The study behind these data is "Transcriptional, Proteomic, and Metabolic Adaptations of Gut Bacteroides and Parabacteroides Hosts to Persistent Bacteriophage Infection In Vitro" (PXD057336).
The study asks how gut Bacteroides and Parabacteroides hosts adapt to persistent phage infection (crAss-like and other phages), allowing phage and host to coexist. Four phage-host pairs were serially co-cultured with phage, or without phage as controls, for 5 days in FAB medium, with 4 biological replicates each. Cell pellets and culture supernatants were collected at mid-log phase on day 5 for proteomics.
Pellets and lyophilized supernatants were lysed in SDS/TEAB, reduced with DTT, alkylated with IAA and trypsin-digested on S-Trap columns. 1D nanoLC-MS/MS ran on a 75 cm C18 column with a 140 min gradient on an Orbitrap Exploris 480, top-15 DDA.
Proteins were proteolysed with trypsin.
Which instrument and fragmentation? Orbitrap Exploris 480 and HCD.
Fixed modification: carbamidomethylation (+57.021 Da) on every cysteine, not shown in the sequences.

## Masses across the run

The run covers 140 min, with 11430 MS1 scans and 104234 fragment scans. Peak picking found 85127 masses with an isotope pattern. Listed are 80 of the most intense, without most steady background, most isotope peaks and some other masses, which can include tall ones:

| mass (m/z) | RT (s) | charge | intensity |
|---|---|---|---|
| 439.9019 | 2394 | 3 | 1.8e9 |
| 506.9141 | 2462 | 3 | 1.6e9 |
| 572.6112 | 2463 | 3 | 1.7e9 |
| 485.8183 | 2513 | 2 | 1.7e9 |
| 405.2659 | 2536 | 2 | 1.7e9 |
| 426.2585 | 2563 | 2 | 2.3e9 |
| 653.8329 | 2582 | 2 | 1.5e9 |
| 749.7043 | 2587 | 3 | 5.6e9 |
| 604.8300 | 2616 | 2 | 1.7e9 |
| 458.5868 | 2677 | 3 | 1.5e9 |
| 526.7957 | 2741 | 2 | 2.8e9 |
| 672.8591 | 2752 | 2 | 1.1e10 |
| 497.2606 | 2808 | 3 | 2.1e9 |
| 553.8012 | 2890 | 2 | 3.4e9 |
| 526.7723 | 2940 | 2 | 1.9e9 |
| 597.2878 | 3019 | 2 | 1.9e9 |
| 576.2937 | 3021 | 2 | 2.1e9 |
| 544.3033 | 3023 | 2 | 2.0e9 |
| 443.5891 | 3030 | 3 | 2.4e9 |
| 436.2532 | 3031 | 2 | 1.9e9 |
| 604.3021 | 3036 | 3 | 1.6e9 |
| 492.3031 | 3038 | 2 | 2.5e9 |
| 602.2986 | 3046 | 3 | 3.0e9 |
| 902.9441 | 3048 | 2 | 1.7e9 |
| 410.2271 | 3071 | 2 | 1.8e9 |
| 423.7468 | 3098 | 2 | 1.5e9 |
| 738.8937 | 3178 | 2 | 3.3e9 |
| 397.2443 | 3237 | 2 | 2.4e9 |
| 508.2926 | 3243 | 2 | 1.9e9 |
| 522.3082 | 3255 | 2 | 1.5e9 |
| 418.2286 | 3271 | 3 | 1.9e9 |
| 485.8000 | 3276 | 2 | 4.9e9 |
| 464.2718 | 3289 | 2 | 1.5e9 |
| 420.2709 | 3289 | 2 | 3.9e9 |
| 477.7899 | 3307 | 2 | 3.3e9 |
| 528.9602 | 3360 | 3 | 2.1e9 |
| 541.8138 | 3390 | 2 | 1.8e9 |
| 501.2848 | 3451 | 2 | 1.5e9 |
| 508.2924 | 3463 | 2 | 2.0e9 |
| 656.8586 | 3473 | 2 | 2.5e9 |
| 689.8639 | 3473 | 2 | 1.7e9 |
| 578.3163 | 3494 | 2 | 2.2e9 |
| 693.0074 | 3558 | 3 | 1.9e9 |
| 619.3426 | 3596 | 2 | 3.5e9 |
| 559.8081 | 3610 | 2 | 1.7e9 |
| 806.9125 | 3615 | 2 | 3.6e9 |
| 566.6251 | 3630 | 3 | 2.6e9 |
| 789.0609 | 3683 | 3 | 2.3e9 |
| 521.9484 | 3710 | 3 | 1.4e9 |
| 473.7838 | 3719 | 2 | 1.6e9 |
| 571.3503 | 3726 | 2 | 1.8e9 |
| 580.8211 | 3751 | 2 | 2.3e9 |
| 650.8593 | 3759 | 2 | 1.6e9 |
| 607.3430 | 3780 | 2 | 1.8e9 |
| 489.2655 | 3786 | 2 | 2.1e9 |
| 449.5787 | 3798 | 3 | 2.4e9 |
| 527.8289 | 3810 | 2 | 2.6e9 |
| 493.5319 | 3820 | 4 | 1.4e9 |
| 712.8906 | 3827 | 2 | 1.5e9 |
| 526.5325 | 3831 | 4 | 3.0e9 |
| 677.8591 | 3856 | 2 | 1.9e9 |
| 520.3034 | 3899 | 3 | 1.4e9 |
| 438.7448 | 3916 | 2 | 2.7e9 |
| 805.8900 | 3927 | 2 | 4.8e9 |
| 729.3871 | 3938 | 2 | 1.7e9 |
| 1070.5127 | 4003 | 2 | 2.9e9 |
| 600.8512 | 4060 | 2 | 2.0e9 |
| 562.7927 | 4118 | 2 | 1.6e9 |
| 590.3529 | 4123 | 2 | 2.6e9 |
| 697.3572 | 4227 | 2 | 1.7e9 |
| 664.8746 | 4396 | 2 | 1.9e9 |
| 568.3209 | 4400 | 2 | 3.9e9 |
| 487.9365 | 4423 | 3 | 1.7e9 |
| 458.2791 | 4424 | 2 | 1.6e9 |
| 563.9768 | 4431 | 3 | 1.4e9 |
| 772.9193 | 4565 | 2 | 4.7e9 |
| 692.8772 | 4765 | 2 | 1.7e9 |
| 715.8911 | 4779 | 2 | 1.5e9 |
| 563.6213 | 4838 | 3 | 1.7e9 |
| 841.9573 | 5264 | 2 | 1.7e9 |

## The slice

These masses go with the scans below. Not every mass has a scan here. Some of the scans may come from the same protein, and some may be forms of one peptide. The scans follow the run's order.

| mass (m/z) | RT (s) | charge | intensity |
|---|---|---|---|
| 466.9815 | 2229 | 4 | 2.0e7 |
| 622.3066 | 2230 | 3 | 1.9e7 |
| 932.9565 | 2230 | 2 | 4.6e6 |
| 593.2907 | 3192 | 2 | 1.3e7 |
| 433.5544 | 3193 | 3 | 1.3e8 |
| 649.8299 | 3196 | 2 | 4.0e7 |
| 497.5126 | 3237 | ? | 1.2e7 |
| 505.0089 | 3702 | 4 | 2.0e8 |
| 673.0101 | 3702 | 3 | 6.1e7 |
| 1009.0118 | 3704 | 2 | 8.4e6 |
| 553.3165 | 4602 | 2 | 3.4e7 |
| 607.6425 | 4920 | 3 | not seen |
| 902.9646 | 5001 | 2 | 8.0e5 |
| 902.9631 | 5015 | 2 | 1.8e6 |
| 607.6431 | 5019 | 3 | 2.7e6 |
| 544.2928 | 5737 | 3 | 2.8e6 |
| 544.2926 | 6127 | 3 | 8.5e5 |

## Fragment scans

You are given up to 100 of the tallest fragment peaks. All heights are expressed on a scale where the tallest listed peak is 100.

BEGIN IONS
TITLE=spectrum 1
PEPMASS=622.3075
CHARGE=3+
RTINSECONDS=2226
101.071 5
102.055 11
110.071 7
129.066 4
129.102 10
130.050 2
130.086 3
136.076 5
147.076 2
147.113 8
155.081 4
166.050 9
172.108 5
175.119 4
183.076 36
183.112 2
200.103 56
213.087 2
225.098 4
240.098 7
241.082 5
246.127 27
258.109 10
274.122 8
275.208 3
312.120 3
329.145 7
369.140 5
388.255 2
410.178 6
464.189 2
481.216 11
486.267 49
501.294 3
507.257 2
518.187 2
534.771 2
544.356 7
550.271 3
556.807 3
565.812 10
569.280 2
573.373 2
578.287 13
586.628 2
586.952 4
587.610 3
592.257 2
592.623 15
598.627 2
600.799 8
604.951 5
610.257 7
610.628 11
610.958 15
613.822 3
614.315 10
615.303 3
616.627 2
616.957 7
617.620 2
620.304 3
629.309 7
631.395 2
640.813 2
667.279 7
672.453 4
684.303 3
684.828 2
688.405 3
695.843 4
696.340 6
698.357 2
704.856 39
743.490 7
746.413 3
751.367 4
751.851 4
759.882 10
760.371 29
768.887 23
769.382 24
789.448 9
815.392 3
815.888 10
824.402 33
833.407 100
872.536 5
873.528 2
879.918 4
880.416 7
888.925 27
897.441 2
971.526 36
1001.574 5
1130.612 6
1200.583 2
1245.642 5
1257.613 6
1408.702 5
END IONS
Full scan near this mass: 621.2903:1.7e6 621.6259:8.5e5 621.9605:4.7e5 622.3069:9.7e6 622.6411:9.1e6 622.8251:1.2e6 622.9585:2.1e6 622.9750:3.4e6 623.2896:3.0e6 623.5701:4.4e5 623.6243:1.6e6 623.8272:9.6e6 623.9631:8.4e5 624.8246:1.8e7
Candidate: AQEQYDEEEAKRLQK - 99%
Interpreted peaks: 147.113 is y1 +K; 388.255 is y3 +LQ; 544.356 is y4 +R; 672.453 is y5 +K; 743.490 is y6 +A; 872.536 is y7 +E; 1001.574 is y8 +E; 501.294 is y8²⁺; 1130.612 is y9 +E; 565.812 is y9²⁺; 1245.642 is y10 +D; 1408.702 is y11 +Y; 704.856 is y11²⁺; 768.887 is y12²⁺ +Q; 833.407 is y13²⁺ +E; 897.441 is y14²⁺ +Q; 598.627 is y14³⁺; 200.103 is b2 +AQ; 329.145 is b3 +E; 129.102 is y1-H2O; 130.086 is y1-NH3; 556.807 is y9-H2O²⁺; 614.315 is y10-H2O²⁺; 696.340 is y11-NH3²⁺; 759.882 is y12-H2O²⁺; 760.371 is y12-NH3²⁺; 824.402 is y13-H2O²⁺; 888.925 is y14-NH3²⁺; 183.076 is b2-NH3; 312.120 is b3-NH3; 172.108 is a2; 616.627 is p-NH3³⁺; 240.098 is int. QE-H2O; 258.109 is int. QE; 101.071 is Q immonium; 102.055 is E immonium; 136.076 is Y immonium; 769.382 is y12²⁺ isotope

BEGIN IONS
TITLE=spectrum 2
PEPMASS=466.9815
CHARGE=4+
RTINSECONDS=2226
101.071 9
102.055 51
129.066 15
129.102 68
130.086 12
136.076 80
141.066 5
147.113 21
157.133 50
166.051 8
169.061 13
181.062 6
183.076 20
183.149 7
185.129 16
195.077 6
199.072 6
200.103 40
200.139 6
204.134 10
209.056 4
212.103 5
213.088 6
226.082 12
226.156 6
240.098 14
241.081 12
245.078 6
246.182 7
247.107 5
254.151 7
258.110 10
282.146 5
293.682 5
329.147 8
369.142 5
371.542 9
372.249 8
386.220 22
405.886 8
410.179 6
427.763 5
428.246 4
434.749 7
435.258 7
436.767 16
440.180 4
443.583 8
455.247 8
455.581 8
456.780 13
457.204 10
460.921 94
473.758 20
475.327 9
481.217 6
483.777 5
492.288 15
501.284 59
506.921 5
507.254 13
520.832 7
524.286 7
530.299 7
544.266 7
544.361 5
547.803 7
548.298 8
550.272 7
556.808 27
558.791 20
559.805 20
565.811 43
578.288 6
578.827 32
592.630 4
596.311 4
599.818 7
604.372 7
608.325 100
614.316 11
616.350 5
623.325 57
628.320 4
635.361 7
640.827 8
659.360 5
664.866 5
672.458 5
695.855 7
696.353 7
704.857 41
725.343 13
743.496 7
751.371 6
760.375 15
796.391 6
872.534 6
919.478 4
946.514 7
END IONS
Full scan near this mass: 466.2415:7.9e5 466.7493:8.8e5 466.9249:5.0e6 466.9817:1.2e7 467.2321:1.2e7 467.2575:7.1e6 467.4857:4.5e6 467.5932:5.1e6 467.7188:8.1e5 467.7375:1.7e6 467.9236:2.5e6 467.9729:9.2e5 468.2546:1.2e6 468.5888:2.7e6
The same neutral mass as scan 1, in a different charge state and at about the same time. Shared peaks include that scan's y1, y4, y5, y6, y7, y8²⁺, y9²⁺ and y11²⁺.
Candidate: AQEQYDEEEAKRLQK - 99%
Interpreted peaks: 147.113 is y1 +K; 544.361 is y4 +RLQ; 672.458 is y5 +K; 743.496 is y6 +A; 372.249 is y6²⁺; 872.534 is y7 +E; 436.767 is y7²⁺; 501.284 is y8²⁺ +E; 565.811 is y9²⁺ +E; 623.325 is y10²⁺ +D; 704.857 is y11²⁺ +Y; 200.103 is b2 +AQ; 329.147 is b3 +E; 457.204 is b4 +Q; 129.102 is y1-H2O; 130.086 is y1-NH3; 427.763 is y7-H2O²⁺; 492.288 is y8-H2O²⁺; 556.808 is y9-H2O²⁺; 614.316 is y10-H2O²⁺; 695.855 is y11-H2O²⁺; 696.353 is y11-NH3²⁺; 760.375 is y12-NH3²⁺; 183.076 is b2-NH3; 440.180 is b4-NH3; 101.071 is Q immonium; 102.055 is E immonium; 136.076 is Y immonium

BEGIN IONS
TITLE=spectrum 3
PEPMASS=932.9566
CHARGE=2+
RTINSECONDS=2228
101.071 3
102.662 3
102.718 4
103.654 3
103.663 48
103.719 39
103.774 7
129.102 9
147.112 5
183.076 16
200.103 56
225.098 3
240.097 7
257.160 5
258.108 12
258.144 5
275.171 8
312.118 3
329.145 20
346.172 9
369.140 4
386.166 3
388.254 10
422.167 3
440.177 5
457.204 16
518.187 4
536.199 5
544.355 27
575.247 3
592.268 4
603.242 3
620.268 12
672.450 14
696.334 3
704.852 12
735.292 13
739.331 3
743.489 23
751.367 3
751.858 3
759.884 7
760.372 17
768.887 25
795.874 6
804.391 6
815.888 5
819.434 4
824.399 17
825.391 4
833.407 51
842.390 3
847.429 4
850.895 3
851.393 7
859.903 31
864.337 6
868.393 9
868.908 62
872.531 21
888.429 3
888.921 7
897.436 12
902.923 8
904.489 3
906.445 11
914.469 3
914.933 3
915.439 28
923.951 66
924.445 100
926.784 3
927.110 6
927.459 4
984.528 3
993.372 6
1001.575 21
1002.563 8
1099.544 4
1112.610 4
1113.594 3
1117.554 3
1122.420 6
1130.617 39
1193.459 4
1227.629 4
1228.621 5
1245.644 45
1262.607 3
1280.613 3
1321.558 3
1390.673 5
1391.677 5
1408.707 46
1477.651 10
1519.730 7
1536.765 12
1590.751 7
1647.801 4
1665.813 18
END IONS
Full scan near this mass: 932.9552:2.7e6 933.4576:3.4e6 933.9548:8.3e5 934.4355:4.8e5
Same neutral mass as scan 2, in a different charge state and at about the same time. The peaks in common include that scan's b3, b4, y1, y4, y5, y6, y7 and y11²⁺.
Candidate: AQEQYDEEEAKRLQK - 99%
Interpreted peaks: 147.112 is y1 +K; 275.171 is y2 +Q; 388.254 is y3 +L; 544.355 is y4 +R; 672.450 is y5 +K; 743.489 is y6 +A; 872.531 is y7 +E; 1001.575 is y8 +E; 1130.617 is y9 +E; 1245.644 is y10 +D; 1408.707 is y11 +Y; 704.852 is y11²⁺; 1536.765 is y12 +Q; 768.887 is y12²⁺; 1665.813 is y13 +E; 833.407 is y13²⁺; 897.436 is y14²⁺ +Q; 200.103 is b2 +AQ; 329.145 is b3 +E; 457.204 is b4 +Q; 620.268 is b5 +Y; 735.292 is b6 +D; 864.337 is b7 +E; 993.372 is b8 +E; 1122.420 is b9 +E; 1193.459 is b10 +A; 1321.558 is b11 +K; 1477.651 is b12 +R; 739.331 is b12²⁺; 1590.751 is b13 +L; 795.874 is b13²⁺; 859.903 is b14²⁺ +Q; 129.102 is y1-H2O; 257.160 is y2-H2O; 258.144 is y2-NH3; 1112.610 is y9-H2O; 1113.594 is y9-NH3; 1227.629 is y10-H2O; 1228.621 is y10-NH3; 1391.677 is y11-NH3; 1519.730 is y12-NH3; 759.884 is y12-H2O²⁺; 760.372 is y12-NH3²⁺; 1647.801 is y13-H2O; 824.399 is y13-H2O²⁺; 888.429 is y14-H2O²⁺; 888.921 is y14-NH3²⁺; 183.076 is b2-NH3; 312.118 is b3-NH3; 440.177 is b4-NH3; 603.242 is b5-NH3; 850.895 is b14-H2O²⁺; 851.393 is b14-NH3²⁺; 592.268 is a5; 923.951 is p-H2O²⁺; 924.445 is p-NH3²⁺; 240.097 is int. QE-H2O; 258.108 is int. QE; 386.166 is int. QEQ; 536.199 is int. EQYD; 101.071 is Q immonium

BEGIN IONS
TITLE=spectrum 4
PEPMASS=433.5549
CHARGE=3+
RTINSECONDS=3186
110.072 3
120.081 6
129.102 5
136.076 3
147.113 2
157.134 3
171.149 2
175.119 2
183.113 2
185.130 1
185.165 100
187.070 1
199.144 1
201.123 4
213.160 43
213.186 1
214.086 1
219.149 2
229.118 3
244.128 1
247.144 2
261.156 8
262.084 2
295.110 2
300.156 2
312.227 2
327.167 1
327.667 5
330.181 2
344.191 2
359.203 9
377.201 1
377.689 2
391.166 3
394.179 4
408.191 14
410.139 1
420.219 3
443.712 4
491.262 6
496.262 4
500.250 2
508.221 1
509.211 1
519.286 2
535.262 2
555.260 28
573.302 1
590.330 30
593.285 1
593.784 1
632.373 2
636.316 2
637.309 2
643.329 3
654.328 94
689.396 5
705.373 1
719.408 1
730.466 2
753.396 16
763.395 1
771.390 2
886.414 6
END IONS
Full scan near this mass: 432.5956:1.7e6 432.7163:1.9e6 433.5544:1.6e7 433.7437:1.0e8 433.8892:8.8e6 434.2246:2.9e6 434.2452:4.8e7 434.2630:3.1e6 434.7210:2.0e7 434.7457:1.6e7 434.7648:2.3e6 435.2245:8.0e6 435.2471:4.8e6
Candidate: LDAIDQFHPSR - 90%
Interpreted peaks: 175.119 is y1 +R; 359.203 is y3 +PS; 496.262 is y4 +H; 643.329 is y5 +F; 771.390 is y6 +Q; 886.414 is y7 +D; 443.712 is y7²⁺; 500.250 is y8²⁺ +I; 593.285 is y10²⁺ +DA; 229.118 is b2 +LD; 300.156 is b3 +A; 201.123 is a2; 110.072 is H immonium; 120.081 is F immonium; 593.784 is y10²⁺ isotope
Looks chimeric with: LVVFM(ox)NK (2+), giving 147.113 is y1; 213.160 is b2; 261.156 is y2; 312.227 is b3; 408.191 is y3; 555.260 is y4; 654.328 is y5; 753.396 is y6

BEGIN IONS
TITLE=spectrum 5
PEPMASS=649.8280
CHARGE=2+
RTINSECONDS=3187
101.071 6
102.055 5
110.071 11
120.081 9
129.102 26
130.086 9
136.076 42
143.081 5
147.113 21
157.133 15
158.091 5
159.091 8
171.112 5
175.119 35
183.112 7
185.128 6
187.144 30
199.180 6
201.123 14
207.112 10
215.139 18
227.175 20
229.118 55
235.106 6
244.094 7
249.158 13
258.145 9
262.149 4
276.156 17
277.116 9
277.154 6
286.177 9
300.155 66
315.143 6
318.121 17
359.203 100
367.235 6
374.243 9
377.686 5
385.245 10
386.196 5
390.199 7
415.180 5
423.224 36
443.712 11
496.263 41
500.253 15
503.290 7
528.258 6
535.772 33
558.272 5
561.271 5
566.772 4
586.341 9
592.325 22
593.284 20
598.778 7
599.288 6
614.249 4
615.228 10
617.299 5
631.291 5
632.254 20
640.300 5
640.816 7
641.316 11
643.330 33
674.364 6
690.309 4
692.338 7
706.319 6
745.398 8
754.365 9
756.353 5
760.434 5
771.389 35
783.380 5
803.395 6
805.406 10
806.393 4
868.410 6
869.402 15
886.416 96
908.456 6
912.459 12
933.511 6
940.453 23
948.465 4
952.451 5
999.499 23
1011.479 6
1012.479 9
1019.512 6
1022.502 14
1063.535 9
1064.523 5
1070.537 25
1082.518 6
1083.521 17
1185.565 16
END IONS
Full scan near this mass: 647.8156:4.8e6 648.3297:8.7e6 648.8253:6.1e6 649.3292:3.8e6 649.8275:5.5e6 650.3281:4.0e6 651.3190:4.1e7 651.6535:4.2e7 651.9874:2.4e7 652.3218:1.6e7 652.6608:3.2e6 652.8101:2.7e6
The same neutral mass as scan 4, in a different charge state and at about the same time. Shared peaks include scan 4's y3, y4, y5, y6, y7, y7²⁺, y8²⁺ and y10²⁺.
Candidate: LDAIDQFHPSR - 99%
Interpreted peaks: 175.119 is y1 +R; 262.149 is y2 +S; 359.203 is y3 +P; 496.263 is y4 +H; 643.330 is y5 +F; 771.389 is y6 +Q; 386.196 is y6²⁺; 886.416 is y7 +D; 443.712 is y7²⁺; 999.499 is y8 +I; 500.253 is y8²⁺; 1070.537 is y9 +A; 535.772 is y9²⁺; 1185.565 is y10 +D; 593.284 is y10²⁺; 229.118 is b2 +LD; 300.155 is b3 +A; 803.395 is b7; 940.453 is b8 +H; 158.091 is y1-NH3; 754.365 is y6-NH3; 377.686 is y6-NH3²⁺; 868.410 is y7-H2O; 201.123 is a2; 912.459 is a8; 640.816 is p-H2O²⁺; 641.316 is p-NH3²⁺; 157.133 is int. AI-CO; 185.128 is int. AI; 244.094 is int. DQ; 415.180 is int. DAID; 101.071 is Q immonium; 110.071 is H immonium; 120.081 is F immonium

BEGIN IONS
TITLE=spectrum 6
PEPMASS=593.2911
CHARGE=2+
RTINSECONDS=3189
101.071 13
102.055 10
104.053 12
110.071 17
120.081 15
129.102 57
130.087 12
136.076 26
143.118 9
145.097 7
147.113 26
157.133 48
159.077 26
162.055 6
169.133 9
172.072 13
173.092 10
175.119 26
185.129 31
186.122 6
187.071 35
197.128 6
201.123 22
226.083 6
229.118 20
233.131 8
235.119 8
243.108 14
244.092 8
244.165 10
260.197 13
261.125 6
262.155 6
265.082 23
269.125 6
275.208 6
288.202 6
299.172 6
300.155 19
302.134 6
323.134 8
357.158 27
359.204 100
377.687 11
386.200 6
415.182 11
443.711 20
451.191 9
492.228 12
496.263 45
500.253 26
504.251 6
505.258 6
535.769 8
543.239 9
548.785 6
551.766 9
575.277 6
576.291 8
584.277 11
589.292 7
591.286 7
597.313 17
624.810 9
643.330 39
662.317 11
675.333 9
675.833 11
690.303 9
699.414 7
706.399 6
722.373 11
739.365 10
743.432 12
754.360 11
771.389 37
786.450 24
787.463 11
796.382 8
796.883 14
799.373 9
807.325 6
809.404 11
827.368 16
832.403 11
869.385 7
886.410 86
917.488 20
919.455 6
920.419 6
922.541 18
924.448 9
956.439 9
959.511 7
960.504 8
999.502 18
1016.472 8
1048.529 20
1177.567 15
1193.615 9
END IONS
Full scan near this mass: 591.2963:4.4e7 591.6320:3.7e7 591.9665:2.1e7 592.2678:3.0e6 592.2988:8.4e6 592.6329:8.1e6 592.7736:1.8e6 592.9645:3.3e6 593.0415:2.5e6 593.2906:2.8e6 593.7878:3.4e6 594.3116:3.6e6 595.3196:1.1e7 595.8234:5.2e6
Against scan 5, this peptide measures about 113.07 Da lighter. Recurring here: scan 5's y5, y6, y6²⁺, y7, y7²⁺, y8, y8²⁺ and y9²⁺. Shifted by that mass: scan 5's b8 to 827.368 (b7 here).
Candidate: DAIDQFHPSR - 90%
Interpreted peaks: 175.119 is y1 +R; 359.204 is y3 +PS; 496.263 is y4 +H; 643.330 is y5 +F; 771.389 is y6 +Q; 386.200 is y6²⁺; 886.410 is y7 +D; 443.711 is y7²⁺; 999.502 is y8 +I; 500.253 is y8²⁺; 535.769 is y9²⁺ +A; 187.071 is b2 +DA; 300.155 is b3 +I; 415.182 is b4 +D; 543.239 is b5 +Q; 690.303 is b6 +F; 827.368 is b7 +H; 754.360 is y6-NH3; 377.687 is y6-NH3²⁺; 869.385 is y7-NH3; 159.077 is a2; 662.317 is a6; 799.373 is a7; 584.277 is p-H2O²⁺; 157.133 is int. AI-CO; 185.129 is int. AI; 201.123 is int. ID-CO; 229.118 is int. ID; 235.119 is int. HP; 244.092 is int. DQ; 101.071 is Q immonium; 110.071 is H immonium; 120.081 is F immonium

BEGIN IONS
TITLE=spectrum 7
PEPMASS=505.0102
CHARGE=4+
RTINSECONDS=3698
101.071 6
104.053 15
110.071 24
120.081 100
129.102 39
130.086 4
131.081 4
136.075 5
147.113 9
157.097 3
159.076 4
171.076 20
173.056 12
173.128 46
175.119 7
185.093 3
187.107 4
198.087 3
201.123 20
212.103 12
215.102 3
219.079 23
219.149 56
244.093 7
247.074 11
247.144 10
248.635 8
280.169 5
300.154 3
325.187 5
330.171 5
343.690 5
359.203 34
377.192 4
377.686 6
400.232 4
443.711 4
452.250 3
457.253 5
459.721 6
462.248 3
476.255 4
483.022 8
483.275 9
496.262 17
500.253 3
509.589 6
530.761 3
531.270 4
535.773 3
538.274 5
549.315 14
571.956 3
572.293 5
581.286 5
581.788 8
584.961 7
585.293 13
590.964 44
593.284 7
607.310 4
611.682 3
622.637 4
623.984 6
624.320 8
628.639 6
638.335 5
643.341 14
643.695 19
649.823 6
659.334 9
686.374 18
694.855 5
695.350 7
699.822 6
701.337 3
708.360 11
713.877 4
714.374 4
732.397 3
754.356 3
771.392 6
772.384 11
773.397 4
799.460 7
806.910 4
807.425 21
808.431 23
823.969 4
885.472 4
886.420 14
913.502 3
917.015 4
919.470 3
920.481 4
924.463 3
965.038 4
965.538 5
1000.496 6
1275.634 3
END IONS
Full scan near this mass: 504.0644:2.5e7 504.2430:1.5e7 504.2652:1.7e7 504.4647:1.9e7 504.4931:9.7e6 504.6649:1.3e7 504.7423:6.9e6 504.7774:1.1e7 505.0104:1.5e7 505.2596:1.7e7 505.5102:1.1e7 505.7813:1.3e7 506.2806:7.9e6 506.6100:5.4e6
Against scan 4, the neutral mass is about 718.37 Da heavier. Recurring here: scan 4's y1, y3, y4, y6, y7, y7²⁺, y8²⁺ and y10²⁺.
Candidate: FVGTGEKLDAIDQFHPSR - 99%
Interpreted peaks: 175.119 is y1 +R; 359.203 is y3 +PS; 496.262 is y4 +H; 248.635 is y4²⁺; 771.392 is y6 +QF; 886.420 is y7 +D; 443.711 is y7²⁺; 500.253 is y8²⁺ +I; 535.773 is y9²⁺ +A; 593.284 is y10²⁺ +D; 649.823 is y11²⁺ +L; 713.877 is y12²⁺ +K; 476.255 is y12³⁺; 806.910 is y14²⁺ +GE; 538.274 is y14³⁺; 571.956 is y15³⁺ +T; 590.964 is y16³⁺ +G; 623.984 is y17³⁺ +V; 247.144 is b2 +FV; 754.356 is y6-NH3; 377.192 is y6-H2O²⁺; 377.686 is y6-NH3²⁺; 219.149 is a2; 129.102 is int. VG-CO; 131.081 is int. GT-CO; 157.097 is int. VG; 159.076 is int. GT; 185.093 is int. PS; 244.093 is int. DQ; 300.154 is int. LDA; 101.071 is Q immonium; 110.071 is H immonium; 120.081 is F immonium; 572.293 is y15³⁺ isotope; 624.320 is y17³⁺ isotope; 714.374 is y12²⁺ isotope

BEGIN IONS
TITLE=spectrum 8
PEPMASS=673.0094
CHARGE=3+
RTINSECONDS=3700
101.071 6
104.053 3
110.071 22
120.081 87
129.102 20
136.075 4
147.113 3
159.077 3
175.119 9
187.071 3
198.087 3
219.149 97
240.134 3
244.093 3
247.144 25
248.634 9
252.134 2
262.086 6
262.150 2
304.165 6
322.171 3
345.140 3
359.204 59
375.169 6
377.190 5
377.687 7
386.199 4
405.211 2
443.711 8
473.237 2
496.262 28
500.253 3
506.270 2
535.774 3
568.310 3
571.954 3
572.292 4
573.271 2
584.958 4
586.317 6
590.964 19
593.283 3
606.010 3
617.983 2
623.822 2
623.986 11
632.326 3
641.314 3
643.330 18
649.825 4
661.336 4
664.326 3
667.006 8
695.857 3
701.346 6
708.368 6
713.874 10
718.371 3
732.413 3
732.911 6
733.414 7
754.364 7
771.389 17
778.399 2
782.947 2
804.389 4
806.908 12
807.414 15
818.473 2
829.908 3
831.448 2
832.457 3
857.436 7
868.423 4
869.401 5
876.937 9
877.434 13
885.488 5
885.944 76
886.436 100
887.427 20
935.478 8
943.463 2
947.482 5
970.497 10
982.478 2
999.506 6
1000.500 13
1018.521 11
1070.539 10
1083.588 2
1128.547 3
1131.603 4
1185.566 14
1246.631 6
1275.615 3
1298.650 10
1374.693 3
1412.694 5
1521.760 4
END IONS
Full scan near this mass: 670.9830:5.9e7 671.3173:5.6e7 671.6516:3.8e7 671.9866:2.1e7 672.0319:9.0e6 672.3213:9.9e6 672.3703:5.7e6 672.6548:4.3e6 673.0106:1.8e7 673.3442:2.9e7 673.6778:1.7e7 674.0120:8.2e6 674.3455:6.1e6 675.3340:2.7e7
The same neutral mass as scan 7, at another charge and at about the same time. Recurring here: scan 7's y9²⁺, y10²⁺, y11²⁺, y12²⁺, y14²⁺, y15³⁺, y16³⁺ and y17³⁺.
Candidate: FVGTGEKLDAIDQFHPSR - 99%
Interpreted peaks: 175.119 is y1 +R; 262.150 is y2 +S; 359.204 is y3 +P; 496.262 is y4 +H; 248.634 is y4²⁺; 643.330 is y5 +F; 322.171 is y5²⁺; 771.389 is y6 +Q; 386.199 is y6²⁺; 443.711 is y7²⁺ +D; 999.506 is y8 +I; 500.253 is y8²⁺; 1070.539 is y9 +A; 535.774 is y9²⁺; 1185.566 is y10 +D; 593.283 is y10²⁺; 1298.650 is y11 +L; 649.825 is y11²⁺; 713.874 is y12²⁺ +K; 778.399 is y13²⁺ +E; 806.908 is y14²⁺ +G; 857.436 is y15²⁺ +T; 571.954 is y15³⁺; 885.944 is y16²⁺ +G; 590.964 is y16³⁺; 935.478 is y17²⁺ +V; 623.986 is y17³⁺; 247.144 is b2 +FV; 304.165 is b3 +G; 405.211 is b4 +T; 832.457 is b8; 947.482 is b9 +D; 1018.521 is b10 +A; 1131.603 is b11 +I; 1246.631 is b12 +D; 623.822 is b12²⁺; 1374.693 is b13 +Q; 1521.760 is b14 +F; 829.908 is b15²⁺ +H; 754.364 is y6-NH3; 377.190 is y6-H2O²⁺; 377.687 is y6-NH3²⁺; 982.478 is y8-NH3; 641.314 is y11-NH3²⁺; 876.937 is y16-H2O²⁺; 877.434 is y16-NH3²⁺; 573.271 is b6-H2O; 1000.500 is b10-H2O; 219.149 is a2; 667.006 is p-H2O³⁺; 159.077 is int. GT; 187.071 is int. GE; 244.093 is int. DQ; 345.140 is int. GTGE; 101.071 is Q immonium; 110.071 is H immonium; 120.081 is F immonium; 572.292 is y15³⁺ isotope; 807.414 is y14²⁺ isotope

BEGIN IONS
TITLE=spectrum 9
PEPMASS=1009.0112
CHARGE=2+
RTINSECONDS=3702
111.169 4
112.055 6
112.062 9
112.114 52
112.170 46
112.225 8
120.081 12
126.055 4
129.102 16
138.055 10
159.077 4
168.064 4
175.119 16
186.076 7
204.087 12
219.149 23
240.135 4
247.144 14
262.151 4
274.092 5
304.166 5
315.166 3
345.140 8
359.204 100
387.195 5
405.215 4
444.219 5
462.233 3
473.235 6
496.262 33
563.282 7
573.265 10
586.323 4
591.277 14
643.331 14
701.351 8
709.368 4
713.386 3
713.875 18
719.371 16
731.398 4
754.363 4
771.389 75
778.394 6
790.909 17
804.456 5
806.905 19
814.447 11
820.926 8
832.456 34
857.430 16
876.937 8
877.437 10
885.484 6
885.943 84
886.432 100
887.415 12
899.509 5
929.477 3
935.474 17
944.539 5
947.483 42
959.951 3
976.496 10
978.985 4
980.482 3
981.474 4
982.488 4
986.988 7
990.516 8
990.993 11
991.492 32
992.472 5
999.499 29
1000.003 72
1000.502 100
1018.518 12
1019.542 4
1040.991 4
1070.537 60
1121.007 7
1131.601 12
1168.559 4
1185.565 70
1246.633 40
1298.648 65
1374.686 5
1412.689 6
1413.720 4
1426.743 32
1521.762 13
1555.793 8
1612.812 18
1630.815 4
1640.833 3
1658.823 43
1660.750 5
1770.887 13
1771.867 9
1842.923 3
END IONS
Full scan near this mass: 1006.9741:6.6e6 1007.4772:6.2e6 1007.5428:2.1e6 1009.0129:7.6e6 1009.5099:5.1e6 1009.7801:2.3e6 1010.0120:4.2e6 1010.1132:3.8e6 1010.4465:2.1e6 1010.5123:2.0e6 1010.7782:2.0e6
The same neutral mass as scan 8, in a different charge state and at about the same time. The peaks in common include scan 8's y10, y11, y12²⁺, y13²⁺, y14²⁺, y15²⁺, y16²⁺ and y17²⁺.
Candidate: FVGTGEKLDAIDQFHPSR - 99%
Interpreted peaks: 175.119 is y1 +R; 262.151 is y2 +S; 359.204 is y3 +P; 496.262 is y4 +H; 643.331 is y5 +F; 771.389 is y6 +Q; 999.499 is y8 +ID; 1070.537 is y9 +A; 1185.565 is y10 +D; 1298.648 is y11 +L; 1426.743 is y12 +K; 713.875 is y12²⁺; 1555.793 is y13 +E; 778.394 is y13²⁺; 1612.812 is y14 +G; 806.905 is y14²⁺; 857.430 is y15²⁺ +T; 1770.887 is y16 +G; 885.943 is y16²⁺; 935.474 is y17²⁺ +V; 247.144 is b2 +FV; 304.166 is b3 +G; 405.215 is b4 +T; 462.233 is b5 +G; 591.277 is b6 +E; 719.371 is b7 +K; 832.456 is b8 +L; 947.483 is b9 +D; 1018.518 is b10 +A; 1131.601 is b11 +I; 1246.633 is b12 +D; 1374.686 is b13 +Q; 1521.762 is b14 +F; 1658.823 is b15 +H; 754.363 is y6-NH3; 876.937 is y16-H2O²⁺; 877.437 is y16-NH3²⁺; 444.219 is b5-H2O; 573.265 is b6-H2O; 814.447 is b8-H2O; 929.477 is b9-H2O; 219.149 is a2; 563.282 is a6; 804.456 is a8; 1630.815 is a15; 1000.003 is p-H2O²⁺; 1000.502 is p-NH3²⁺; 159.077 is int. GT; 315.166 is int. GEK; 345.140 is int. GTGE; 120.081 is F immonium

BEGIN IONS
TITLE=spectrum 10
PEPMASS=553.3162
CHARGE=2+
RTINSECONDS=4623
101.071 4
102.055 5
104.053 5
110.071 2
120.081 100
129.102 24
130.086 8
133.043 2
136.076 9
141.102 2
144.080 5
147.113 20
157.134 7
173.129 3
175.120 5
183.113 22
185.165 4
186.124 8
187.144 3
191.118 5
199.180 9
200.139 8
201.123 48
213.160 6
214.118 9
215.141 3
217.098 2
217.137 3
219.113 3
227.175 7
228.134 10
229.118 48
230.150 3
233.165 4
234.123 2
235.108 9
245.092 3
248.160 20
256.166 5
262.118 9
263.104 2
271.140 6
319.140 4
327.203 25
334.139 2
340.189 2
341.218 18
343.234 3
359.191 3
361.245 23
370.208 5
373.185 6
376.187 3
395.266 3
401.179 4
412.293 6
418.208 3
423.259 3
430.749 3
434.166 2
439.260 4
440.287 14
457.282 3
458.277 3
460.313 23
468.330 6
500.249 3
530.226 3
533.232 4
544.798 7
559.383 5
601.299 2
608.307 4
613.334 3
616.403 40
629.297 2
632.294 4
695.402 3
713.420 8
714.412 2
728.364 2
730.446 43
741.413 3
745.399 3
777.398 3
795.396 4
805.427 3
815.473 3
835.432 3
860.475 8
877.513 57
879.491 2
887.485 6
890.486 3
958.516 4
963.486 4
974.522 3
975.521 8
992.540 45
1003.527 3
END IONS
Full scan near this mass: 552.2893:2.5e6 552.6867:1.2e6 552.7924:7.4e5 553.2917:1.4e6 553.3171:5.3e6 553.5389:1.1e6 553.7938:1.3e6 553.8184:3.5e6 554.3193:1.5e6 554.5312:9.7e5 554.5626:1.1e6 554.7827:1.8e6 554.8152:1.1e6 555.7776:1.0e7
Candidate: LDFNGVVLTK - 99%
Interpreted peaks: 147.113 is y1 +K; 248.160 is y2 +T; 361.245 is y3 +L; 460.313 is y4 +V; 559.383 is y5 +V; 616.403 is y6 +G; 730.446 is y7 +N; 877.513 is y8 +F; 439.260 is y8²⁺; 992.540 is y9 +D; 229.118 is b2 +LD; 376.187 is b3 +F; 129.102 is y1-H2O; 130.086 is y1-NH3; 230.150 is y2-H2O; 343.234 is y3-H2O; 713.420 is y7-NH3; 430.749 is y8-NH3²⁺; 974.522 is y9-H2O; 975.521 is y9-NH3; 530.226 is b5-NH3; 629.297 is b6-NH3; 728.364 is b7-NH3; 201.123 is a2; 544.798 is p-NH3²⁺; 185.165 is int. VL-CO; 187.144 is int. LT-CO; 213.160 is int. VL; 215.141 is int. LT; 234.123 is int. FN-CO; 235.108 is int. DF-CO; 256.166 is int. GVV; 262.118 is int. FN; 263.104 is int. DF; 271.140 is int. NGV; 319.140 is int. FNG; 370.208 is int. NGVV; 418.208 is int. FNGV; 434.166 is int. DFNG; 120.081 is F immonium

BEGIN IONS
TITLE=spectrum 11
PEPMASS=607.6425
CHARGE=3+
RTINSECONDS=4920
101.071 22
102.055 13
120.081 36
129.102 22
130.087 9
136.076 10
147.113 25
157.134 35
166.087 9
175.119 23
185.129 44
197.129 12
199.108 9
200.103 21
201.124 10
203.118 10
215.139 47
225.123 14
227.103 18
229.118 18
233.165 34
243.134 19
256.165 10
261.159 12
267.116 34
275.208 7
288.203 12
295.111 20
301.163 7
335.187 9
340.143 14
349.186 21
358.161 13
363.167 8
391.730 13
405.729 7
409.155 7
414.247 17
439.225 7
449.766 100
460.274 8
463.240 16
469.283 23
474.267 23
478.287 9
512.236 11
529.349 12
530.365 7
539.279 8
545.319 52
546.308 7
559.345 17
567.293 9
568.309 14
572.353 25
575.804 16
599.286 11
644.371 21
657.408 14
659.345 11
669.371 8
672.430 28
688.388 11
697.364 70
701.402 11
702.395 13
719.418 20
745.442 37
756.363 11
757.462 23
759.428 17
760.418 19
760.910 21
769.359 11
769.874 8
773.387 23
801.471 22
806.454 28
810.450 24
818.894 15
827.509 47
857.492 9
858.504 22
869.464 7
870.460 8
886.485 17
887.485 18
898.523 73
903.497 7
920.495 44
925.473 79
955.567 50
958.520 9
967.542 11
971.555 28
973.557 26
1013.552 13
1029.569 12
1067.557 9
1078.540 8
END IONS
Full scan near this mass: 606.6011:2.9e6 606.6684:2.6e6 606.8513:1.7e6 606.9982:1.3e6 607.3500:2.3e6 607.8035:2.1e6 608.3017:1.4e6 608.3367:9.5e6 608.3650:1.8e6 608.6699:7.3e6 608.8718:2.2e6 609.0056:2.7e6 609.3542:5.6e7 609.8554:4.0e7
Candidate: LAVDEEMM(ox)NEIAAIKK - 55% or LAVDEEM(ox)MNEIAAIKK - 35%
The fragments leave the site open.
Interpreted peaks under the best match: 147.113 is y1 +K; 275.208 is y2 +K; 530.365 is y5 +AAI; 769.359 is y13²⁺; 818.894 is y14²⁺ +V; 185.129 is b2 +LA; 129.102 is y1-H2O; 130.087 is y1-NH3; 157.134 is a2; 102.055 is E immonium
Looks chimeric with: SGRLPGELDPEIVELAK (3+), giving 301.163 is b3; 414.247 is b4; 460.274 is y4; 559.345 is y5; 672.430 is y6; 697.364 is b7; 801.471 is y7; 810.450 is b8; 898.523 is y8; 925.473 is b9; 1013.552 is y9

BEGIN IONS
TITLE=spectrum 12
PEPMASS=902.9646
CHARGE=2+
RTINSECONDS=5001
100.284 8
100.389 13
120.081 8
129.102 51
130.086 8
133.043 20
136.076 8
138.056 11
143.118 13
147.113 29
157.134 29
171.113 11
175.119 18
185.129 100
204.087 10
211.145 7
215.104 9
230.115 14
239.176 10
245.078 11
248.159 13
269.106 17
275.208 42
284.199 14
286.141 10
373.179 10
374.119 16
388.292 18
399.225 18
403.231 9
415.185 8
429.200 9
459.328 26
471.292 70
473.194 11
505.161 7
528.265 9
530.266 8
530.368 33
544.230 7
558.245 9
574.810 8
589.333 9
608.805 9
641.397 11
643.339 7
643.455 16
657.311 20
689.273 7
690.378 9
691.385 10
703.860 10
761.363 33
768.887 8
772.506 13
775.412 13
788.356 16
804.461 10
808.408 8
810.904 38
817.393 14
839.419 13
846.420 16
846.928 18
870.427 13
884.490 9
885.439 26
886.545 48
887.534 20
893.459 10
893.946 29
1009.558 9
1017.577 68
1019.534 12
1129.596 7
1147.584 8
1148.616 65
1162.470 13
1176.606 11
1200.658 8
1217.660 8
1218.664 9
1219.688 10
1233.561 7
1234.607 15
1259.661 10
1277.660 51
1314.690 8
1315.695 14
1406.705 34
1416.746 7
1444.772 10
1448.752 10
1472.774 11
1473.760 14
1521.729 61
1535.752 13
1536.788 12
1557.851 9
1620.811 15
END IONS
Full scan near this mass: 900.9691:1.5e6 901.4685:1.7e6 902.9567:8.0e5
Candidate: LAVDEEMMNEIAAIKK - 99%
Interpreted peaks: 147.113 is y1 +K; 275.208 is y2 +K; 388.292 is y3 +I; 459.328 is y4 +A; 530.368 is y5 +A; 643.455 is y6 +I; 772.506 is y7 +E; 886.545 is y8 +N; 1017.577 is y9 +M; 1148.616 is y10 +M; 574.810 is y10²⁺; 1277.660 is y11 +E; 1406.705 is y12 +E; 703.860 is y12²⁺; 1521.729 is y13 +D; 761.363 is y13²⁺; 1620.811 is y14 +V; 810.904 is y14²⁺; 846.420 is y15²⁺ +A; 185.129 is b2 +LA; 284.199 is b3 +V; 399.225 is b4 +D; 528.265 is b5 +E; 657.311 is b6 +E; 788.356 is b7 +M; 1162.470 is b10 +MNE; 129.102 is y1-H2O; 130.086 is y1-NH3; 1259.661 is y11-H2O; 157.134 is a2; 893.946 is p-H2O²⁺; 143.118 is int. AV-CO; 171.113 is int. AV; 215.104 is int. VD; 245.078 is int. DE; 286.141 is int. AVD; 374.119 is int. DEE; 415.185 is int. AVDE; 505.161 is int. DEEM; 846.928 is y15²⁺ isotope

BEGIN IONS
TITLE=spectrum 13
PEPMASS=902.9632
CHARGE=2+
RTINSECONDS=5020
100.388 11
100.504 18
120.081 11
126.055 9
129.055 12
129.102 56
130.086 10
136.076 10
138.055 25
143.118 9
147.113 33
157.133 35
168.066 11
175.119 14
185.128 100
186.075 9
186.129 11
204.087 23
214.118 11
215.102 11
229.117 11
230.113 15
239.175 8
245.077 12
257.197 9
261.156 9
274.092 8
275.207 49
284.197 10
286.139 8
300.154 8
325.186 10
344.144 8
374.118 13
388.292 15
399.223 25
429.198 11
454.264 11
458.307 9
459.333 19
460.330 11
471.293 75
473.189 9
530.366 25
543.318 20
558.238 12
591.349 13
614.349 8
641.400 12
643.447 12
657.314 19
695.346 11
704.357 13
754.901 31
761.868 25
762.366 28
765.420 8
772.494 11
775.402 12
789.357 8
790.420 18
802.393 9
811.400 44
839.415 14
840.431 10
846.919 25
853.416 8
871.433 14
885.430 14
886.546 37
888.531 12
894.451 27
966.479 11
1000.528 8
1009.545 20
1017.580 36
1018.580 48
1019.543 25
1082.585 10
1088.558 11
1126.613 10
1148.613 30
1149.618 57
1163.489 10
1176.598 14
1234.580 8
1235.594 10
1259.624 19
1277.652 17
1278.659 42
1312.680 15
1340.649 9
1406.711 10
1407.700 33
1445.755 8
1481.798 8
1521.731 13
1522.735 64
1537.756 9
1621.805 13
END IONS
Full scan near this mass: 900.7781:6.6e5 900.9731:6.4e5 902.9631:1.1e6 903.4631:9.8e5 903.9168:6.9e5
The same precursor as scan 12 and at about the same time. The peaks in common include scan 12's y6, y7, y8, y9, y10, y11, y12 and y13.
Candidate: LAVDEEMMNEIAAIKK - 99%
Interpreted peaks: 147.113 is y1 +K; 275.207 is y2 +K; 388.292 is y3 +I; 459.333 is y4 +A; 530.366 is y5 +A; 643.447 is y6 +I; 772.494 is y7 +E; 886.546 is y8 +N; 1017.580 is y9 +M; 1148.613 is y10 +M; 1277.652 is y11 +E; 1406.711 is y12 +E; 1521.731 is y13 +D; 185.128 is b2 +LA; 284.197 is b3 +V; 399.223 is b4 +D; 657.314 is b6 +EE; 129.102 is y1-H2O; 130.086 is y1-NH3; 257.197 is y2-H2O; 695.346 is y12-NH3²⁺; 802.393 is y14-NH3²⁺; 157.133 is a2; 894.451 is p-NH3²⁺; 286.139 is int. AVD; 344.144 is int. VDE; 374.118 is int. DEE; 473.189 is int. VDEE; 186.129 is b2 isotope

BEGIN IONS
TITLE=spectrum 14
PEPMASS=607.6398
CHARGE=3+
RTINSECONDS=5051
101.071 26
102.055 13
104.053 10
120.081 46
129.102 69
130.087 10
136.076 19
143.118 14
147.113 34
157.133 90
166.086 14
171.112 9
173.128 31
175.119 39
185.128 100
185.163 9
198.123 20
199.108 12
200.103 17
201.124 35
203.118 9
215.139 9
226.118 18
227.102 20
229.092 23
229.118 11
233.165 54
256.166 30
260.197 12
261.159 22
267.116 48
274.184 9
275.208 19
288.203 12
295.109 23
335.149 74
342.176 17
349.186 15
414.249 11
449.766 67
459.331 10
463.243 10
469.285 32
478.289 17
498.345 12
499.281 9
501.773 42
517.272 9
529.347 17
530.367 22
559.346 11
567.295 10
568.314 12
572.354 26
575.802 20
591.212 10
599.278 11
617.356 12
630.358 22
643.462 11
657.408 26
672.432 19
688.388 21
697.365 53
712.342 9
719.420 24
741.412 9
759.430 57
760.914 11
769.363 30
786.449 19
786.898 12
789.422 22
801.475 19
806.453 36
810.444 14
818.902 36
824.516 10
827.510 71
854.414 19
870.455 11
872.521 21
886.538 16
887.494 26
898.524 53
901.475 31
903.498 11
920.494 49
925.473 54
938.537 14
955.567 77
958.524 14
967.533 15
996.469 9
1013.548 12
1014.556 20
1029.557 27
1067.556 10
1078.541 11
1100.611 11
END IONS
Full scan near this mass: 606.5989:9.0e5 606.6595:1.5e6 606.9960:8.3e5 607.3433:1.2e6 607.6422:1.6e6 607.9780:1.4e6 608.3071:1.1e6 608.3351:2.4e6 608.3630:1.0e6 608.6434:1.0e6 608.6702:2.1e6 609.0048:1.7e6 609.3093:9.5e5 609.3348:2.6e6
Compared with scan 12, the neutral mass is about 15.98 Da heavier. Shared peaks include scan 12's b2, y1, y2, y4, y5 and y8. Shifted by that mass, divided by the ion's charge: scan 12's y13²⁺ to 769.363, y14²⁺ to 818.902, y15²⁺ to 854.414.
Candidate: LAVDEEMM(ox)NEIAAIKK - 55% or LAVDEEM(ox)MNEIAAIKK - 40%
The fragments leave the site open.
Interpreted peaks under the best match: 147.113 is y1 +K; 275.208 is y2 +K; 459.331 is y4 +AI; 530.367 is y5 +A; 886.538 is y8 +NEI; 769.363 is y13²⁺; 818.902 is y14²⁺ +V; 854.414 is y15²⁺ +A; 185.128 is b2 +LA; 129.102 is y1-H2O; 130.087 is y1-NH3; 1100.611 is y10-CH4SO; 786.898 is y14-CH4SO²⁺; 157.133 is a2; 102.055 is E immonium; 104.053 is M immonium
Looks chimeric with: SGRLPGELDPEIVELAK (3+), giving 414.249 is b4; 559.346 is y5; 672.432 is y6; 697.365 is b7; 801.475 is y7; 810.444 is b8; 898.524 is y8; 925.473 is b9; 1013.548 is y9

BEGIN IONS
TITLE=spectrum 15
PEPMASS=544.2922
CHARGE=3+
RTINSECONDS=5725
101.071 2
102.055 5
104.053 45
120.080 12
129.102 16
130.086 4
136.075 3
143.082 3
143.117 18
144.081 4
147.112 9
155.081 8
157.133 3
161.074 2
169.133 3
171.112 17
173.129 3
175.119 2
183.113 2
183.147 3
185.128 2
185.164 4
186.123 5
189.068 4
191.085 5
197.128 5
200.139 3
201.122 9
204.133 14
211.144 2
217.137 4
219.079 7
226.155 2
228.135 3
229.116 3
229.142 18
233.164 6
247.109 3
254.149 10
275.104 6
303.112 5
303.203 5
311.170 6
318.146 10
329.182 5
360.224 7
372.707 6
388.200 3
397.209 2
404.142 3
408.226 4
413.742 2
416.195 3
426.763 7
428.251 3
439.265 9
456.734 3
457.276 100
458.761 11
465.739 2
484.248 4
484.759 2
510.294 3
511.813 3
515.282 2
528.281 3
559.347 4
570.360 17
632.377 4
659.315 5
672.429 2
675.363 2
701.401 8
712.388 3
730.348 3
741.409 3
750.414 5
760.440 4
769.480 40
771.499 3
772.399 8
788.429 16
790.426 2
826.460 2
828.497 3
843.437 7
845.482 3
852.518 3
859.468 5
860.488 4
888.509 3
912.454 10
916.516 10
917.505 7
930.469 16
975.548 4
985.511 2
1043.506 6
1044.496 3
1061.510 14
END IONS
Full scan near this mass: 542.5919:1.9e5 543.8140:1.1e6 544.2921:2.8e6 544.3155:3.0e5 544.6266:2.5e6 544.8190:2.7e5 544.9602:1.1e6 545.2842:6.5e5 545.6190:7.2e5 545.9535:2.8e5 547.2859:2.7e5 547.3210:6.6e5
Candidate: MGNLKDLASMIPGVGK - 99%
Interpreted peaks: 147.112 is y1 +K; 204.133 is y2 +G; 303.203 is y3 +V; 360.224 is y4 +G; 457.276 is y5 +P; 229.142 is y5²⁺; 570.360 is y6 +I; 701.401 is y7 +M; 788.429 is y8 +S; 859.468 is y9 +A; 750.414 is y15²⁺; 189.068 is b2 +MG; 303.112 is b3 +N; 416.195 is b4 +L; 659.315 is b6 +KD; 772.399 is b7 +L; 843.437 is b8 +A; 930.469 is b9 +S; 465.739 is b9²⁺; 1061.510 is b10 +M; 129.102 is y1-H2O; 130.086 is y1-NH3; 186.123 is y2-H2O; 741.409 is y15-H2O²⁺; 912.454 is b9-H2O; 456.734 is b9-H2O²⁺; 1043.506 is b10-H2O; 161.074 is a2; 388.200 is a4; 155.081 is int. PG; 157.133 is int. LA-CO; 183.147 is int. IP-CO; 185.128 is int. LA; 191.085 is int. SM-CO; 200.139 is int. NL-CO; 201.122 is int. DL-CO; 211.144 is int. IP; 219.079 is int. SM; 228.135 is int. NL; 229.116 is int. DL; 254.149 is int. PGV; 311.170 is int. PGVG; 428.251 is int. KDLA; 104.053 is M immonium
Looks chimeric with: AVM(ox)PLADLIK (2+), giving 171.112 is b2; 318.146 is b3; 528.281 is b5; 559.347 is y5; 672.429 is y6; 769.480 is y7; 916.516 is y8

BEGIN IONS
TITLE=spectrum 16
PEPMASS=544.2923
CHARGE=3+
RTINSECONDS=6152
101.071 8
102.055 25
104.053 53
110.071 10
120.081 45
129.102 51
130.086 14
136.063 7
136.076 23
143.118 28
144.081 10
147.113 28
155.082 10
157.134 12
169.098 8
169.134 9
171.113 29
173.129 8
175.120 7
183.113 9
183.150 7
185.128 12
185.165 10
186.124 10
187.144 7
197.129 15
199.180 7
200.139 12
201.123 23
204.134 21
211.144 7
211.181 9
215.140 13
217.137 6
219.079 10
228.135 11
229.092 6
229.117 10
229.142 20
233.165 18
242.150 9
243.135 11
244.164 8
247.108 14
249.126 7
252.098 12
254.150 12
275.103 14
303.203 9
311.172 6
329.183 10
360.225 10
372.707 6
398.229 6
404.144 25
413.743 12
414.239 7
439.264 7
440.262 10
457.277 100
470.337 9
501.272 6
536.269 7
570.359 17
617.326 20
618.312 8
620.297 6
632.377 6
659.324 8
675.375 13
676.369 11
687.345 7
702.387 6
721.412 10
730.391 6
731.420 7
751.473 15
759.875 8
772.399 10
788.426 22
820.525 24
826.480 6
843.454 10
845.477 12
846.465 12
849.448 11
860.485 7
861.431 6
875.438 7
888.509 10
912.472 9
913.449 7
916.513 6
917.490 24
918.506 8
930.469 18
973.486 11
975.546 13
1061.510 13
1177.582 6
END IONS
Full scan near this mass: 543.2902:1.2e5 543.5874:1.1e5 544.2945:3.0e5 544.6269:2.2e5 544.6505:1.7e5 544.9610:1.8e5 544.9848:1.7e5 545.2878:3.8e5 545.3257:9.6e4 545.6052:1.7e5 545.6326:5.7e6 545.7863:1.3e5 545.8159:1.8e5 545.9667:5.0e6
Same precursor as scan 15, but 7 min later. Recurring here: scan 15's y1, y2, y3, y4, y5, y5²⁺, y6 and y8.
Candidate: MGNLKDLASMIPGVGK - 99%
Interpreted peaks: 147.113 is y1 +K; 204.134 is y2 +G; 303.203 is y3 +V; 360.225 is y4 +G; 457.277 is y5 +P; 229.142 is y5²⁺; 570.359 is y6 +I; 788.426 is y8 +SM; 659.324 is b6; 772.399 is b7 +L; 843.454 is b8 +A; 930.469 is b9 +S; 1061.510 is b10 +M; 129.102 is y1-H2O; 130.086 is y1-NH3; 186.124 is y2-H2O; 912.472 is b9-H2O; 913.449 is b9-NH3; 254.150 is int. PGV; 311.172 is int. PGVG; 104.053 is M immonium

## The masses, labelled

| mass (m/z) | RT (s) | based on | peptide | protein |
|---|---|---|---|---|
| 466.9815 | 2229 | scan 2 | AQEQYDEEEAKRLQK | ffh |
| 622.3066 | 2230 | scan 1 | AQEQYDEEEAKRLQK | ffh |
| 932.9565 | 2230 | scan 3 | AQEQYDEEEAKRLQK | ffh |
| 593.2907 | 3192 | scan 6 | DAIDQFHPSR | ffh |
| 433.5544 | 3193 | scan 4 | LDAIDQFHPSR | ffh |
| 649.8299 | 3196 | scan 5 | LDAIDQFHPSR | ffh |
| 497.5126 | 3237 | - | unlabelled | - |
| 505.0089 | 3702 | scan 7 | FVGTGEKLDAIDQFHPSR | ffh |
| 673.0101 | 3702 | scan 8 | FVGTGEKLDAIDQFHPSR | ffh |
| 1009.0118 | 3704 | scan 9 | FVGTGEKLDAIDQFHPSR | ffh |
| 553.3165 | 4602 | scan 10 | LDFNGVVLTK | ffh |
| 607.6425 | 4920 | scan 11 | LAVDEEMM(ox)NEIAAIKK (site uncertain) | ffh |
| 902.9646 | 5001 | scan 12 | LAVDEEMMNEIAAIKK | ffh |
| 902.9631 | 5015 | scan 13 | LAVDEEMMNEIAAIKK | ffh |
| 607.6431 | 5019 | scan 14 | LAVDEEMM(ox)NEIAAIKK (site uncertain) | ffh |
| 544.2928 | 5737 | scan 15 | MGNLKDLASMIPGVGK | ffh |
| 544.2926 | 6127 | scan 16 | MGNLKDLASMIPGVGK | ffh |

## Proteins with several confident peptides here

- Scans 1, 2, 3, 4, 5, 6, 7, 8, 9, 10, 11, 12, 13, 14, 15 and 16: 7 peptides of Signal recognition particle protein (ffh, A0A4Q5HGU5, Bacteroides intestinalis). These scans cover residues 194-209, 239-248, 271-288, 306-320 and 342-357 of its 439 residues.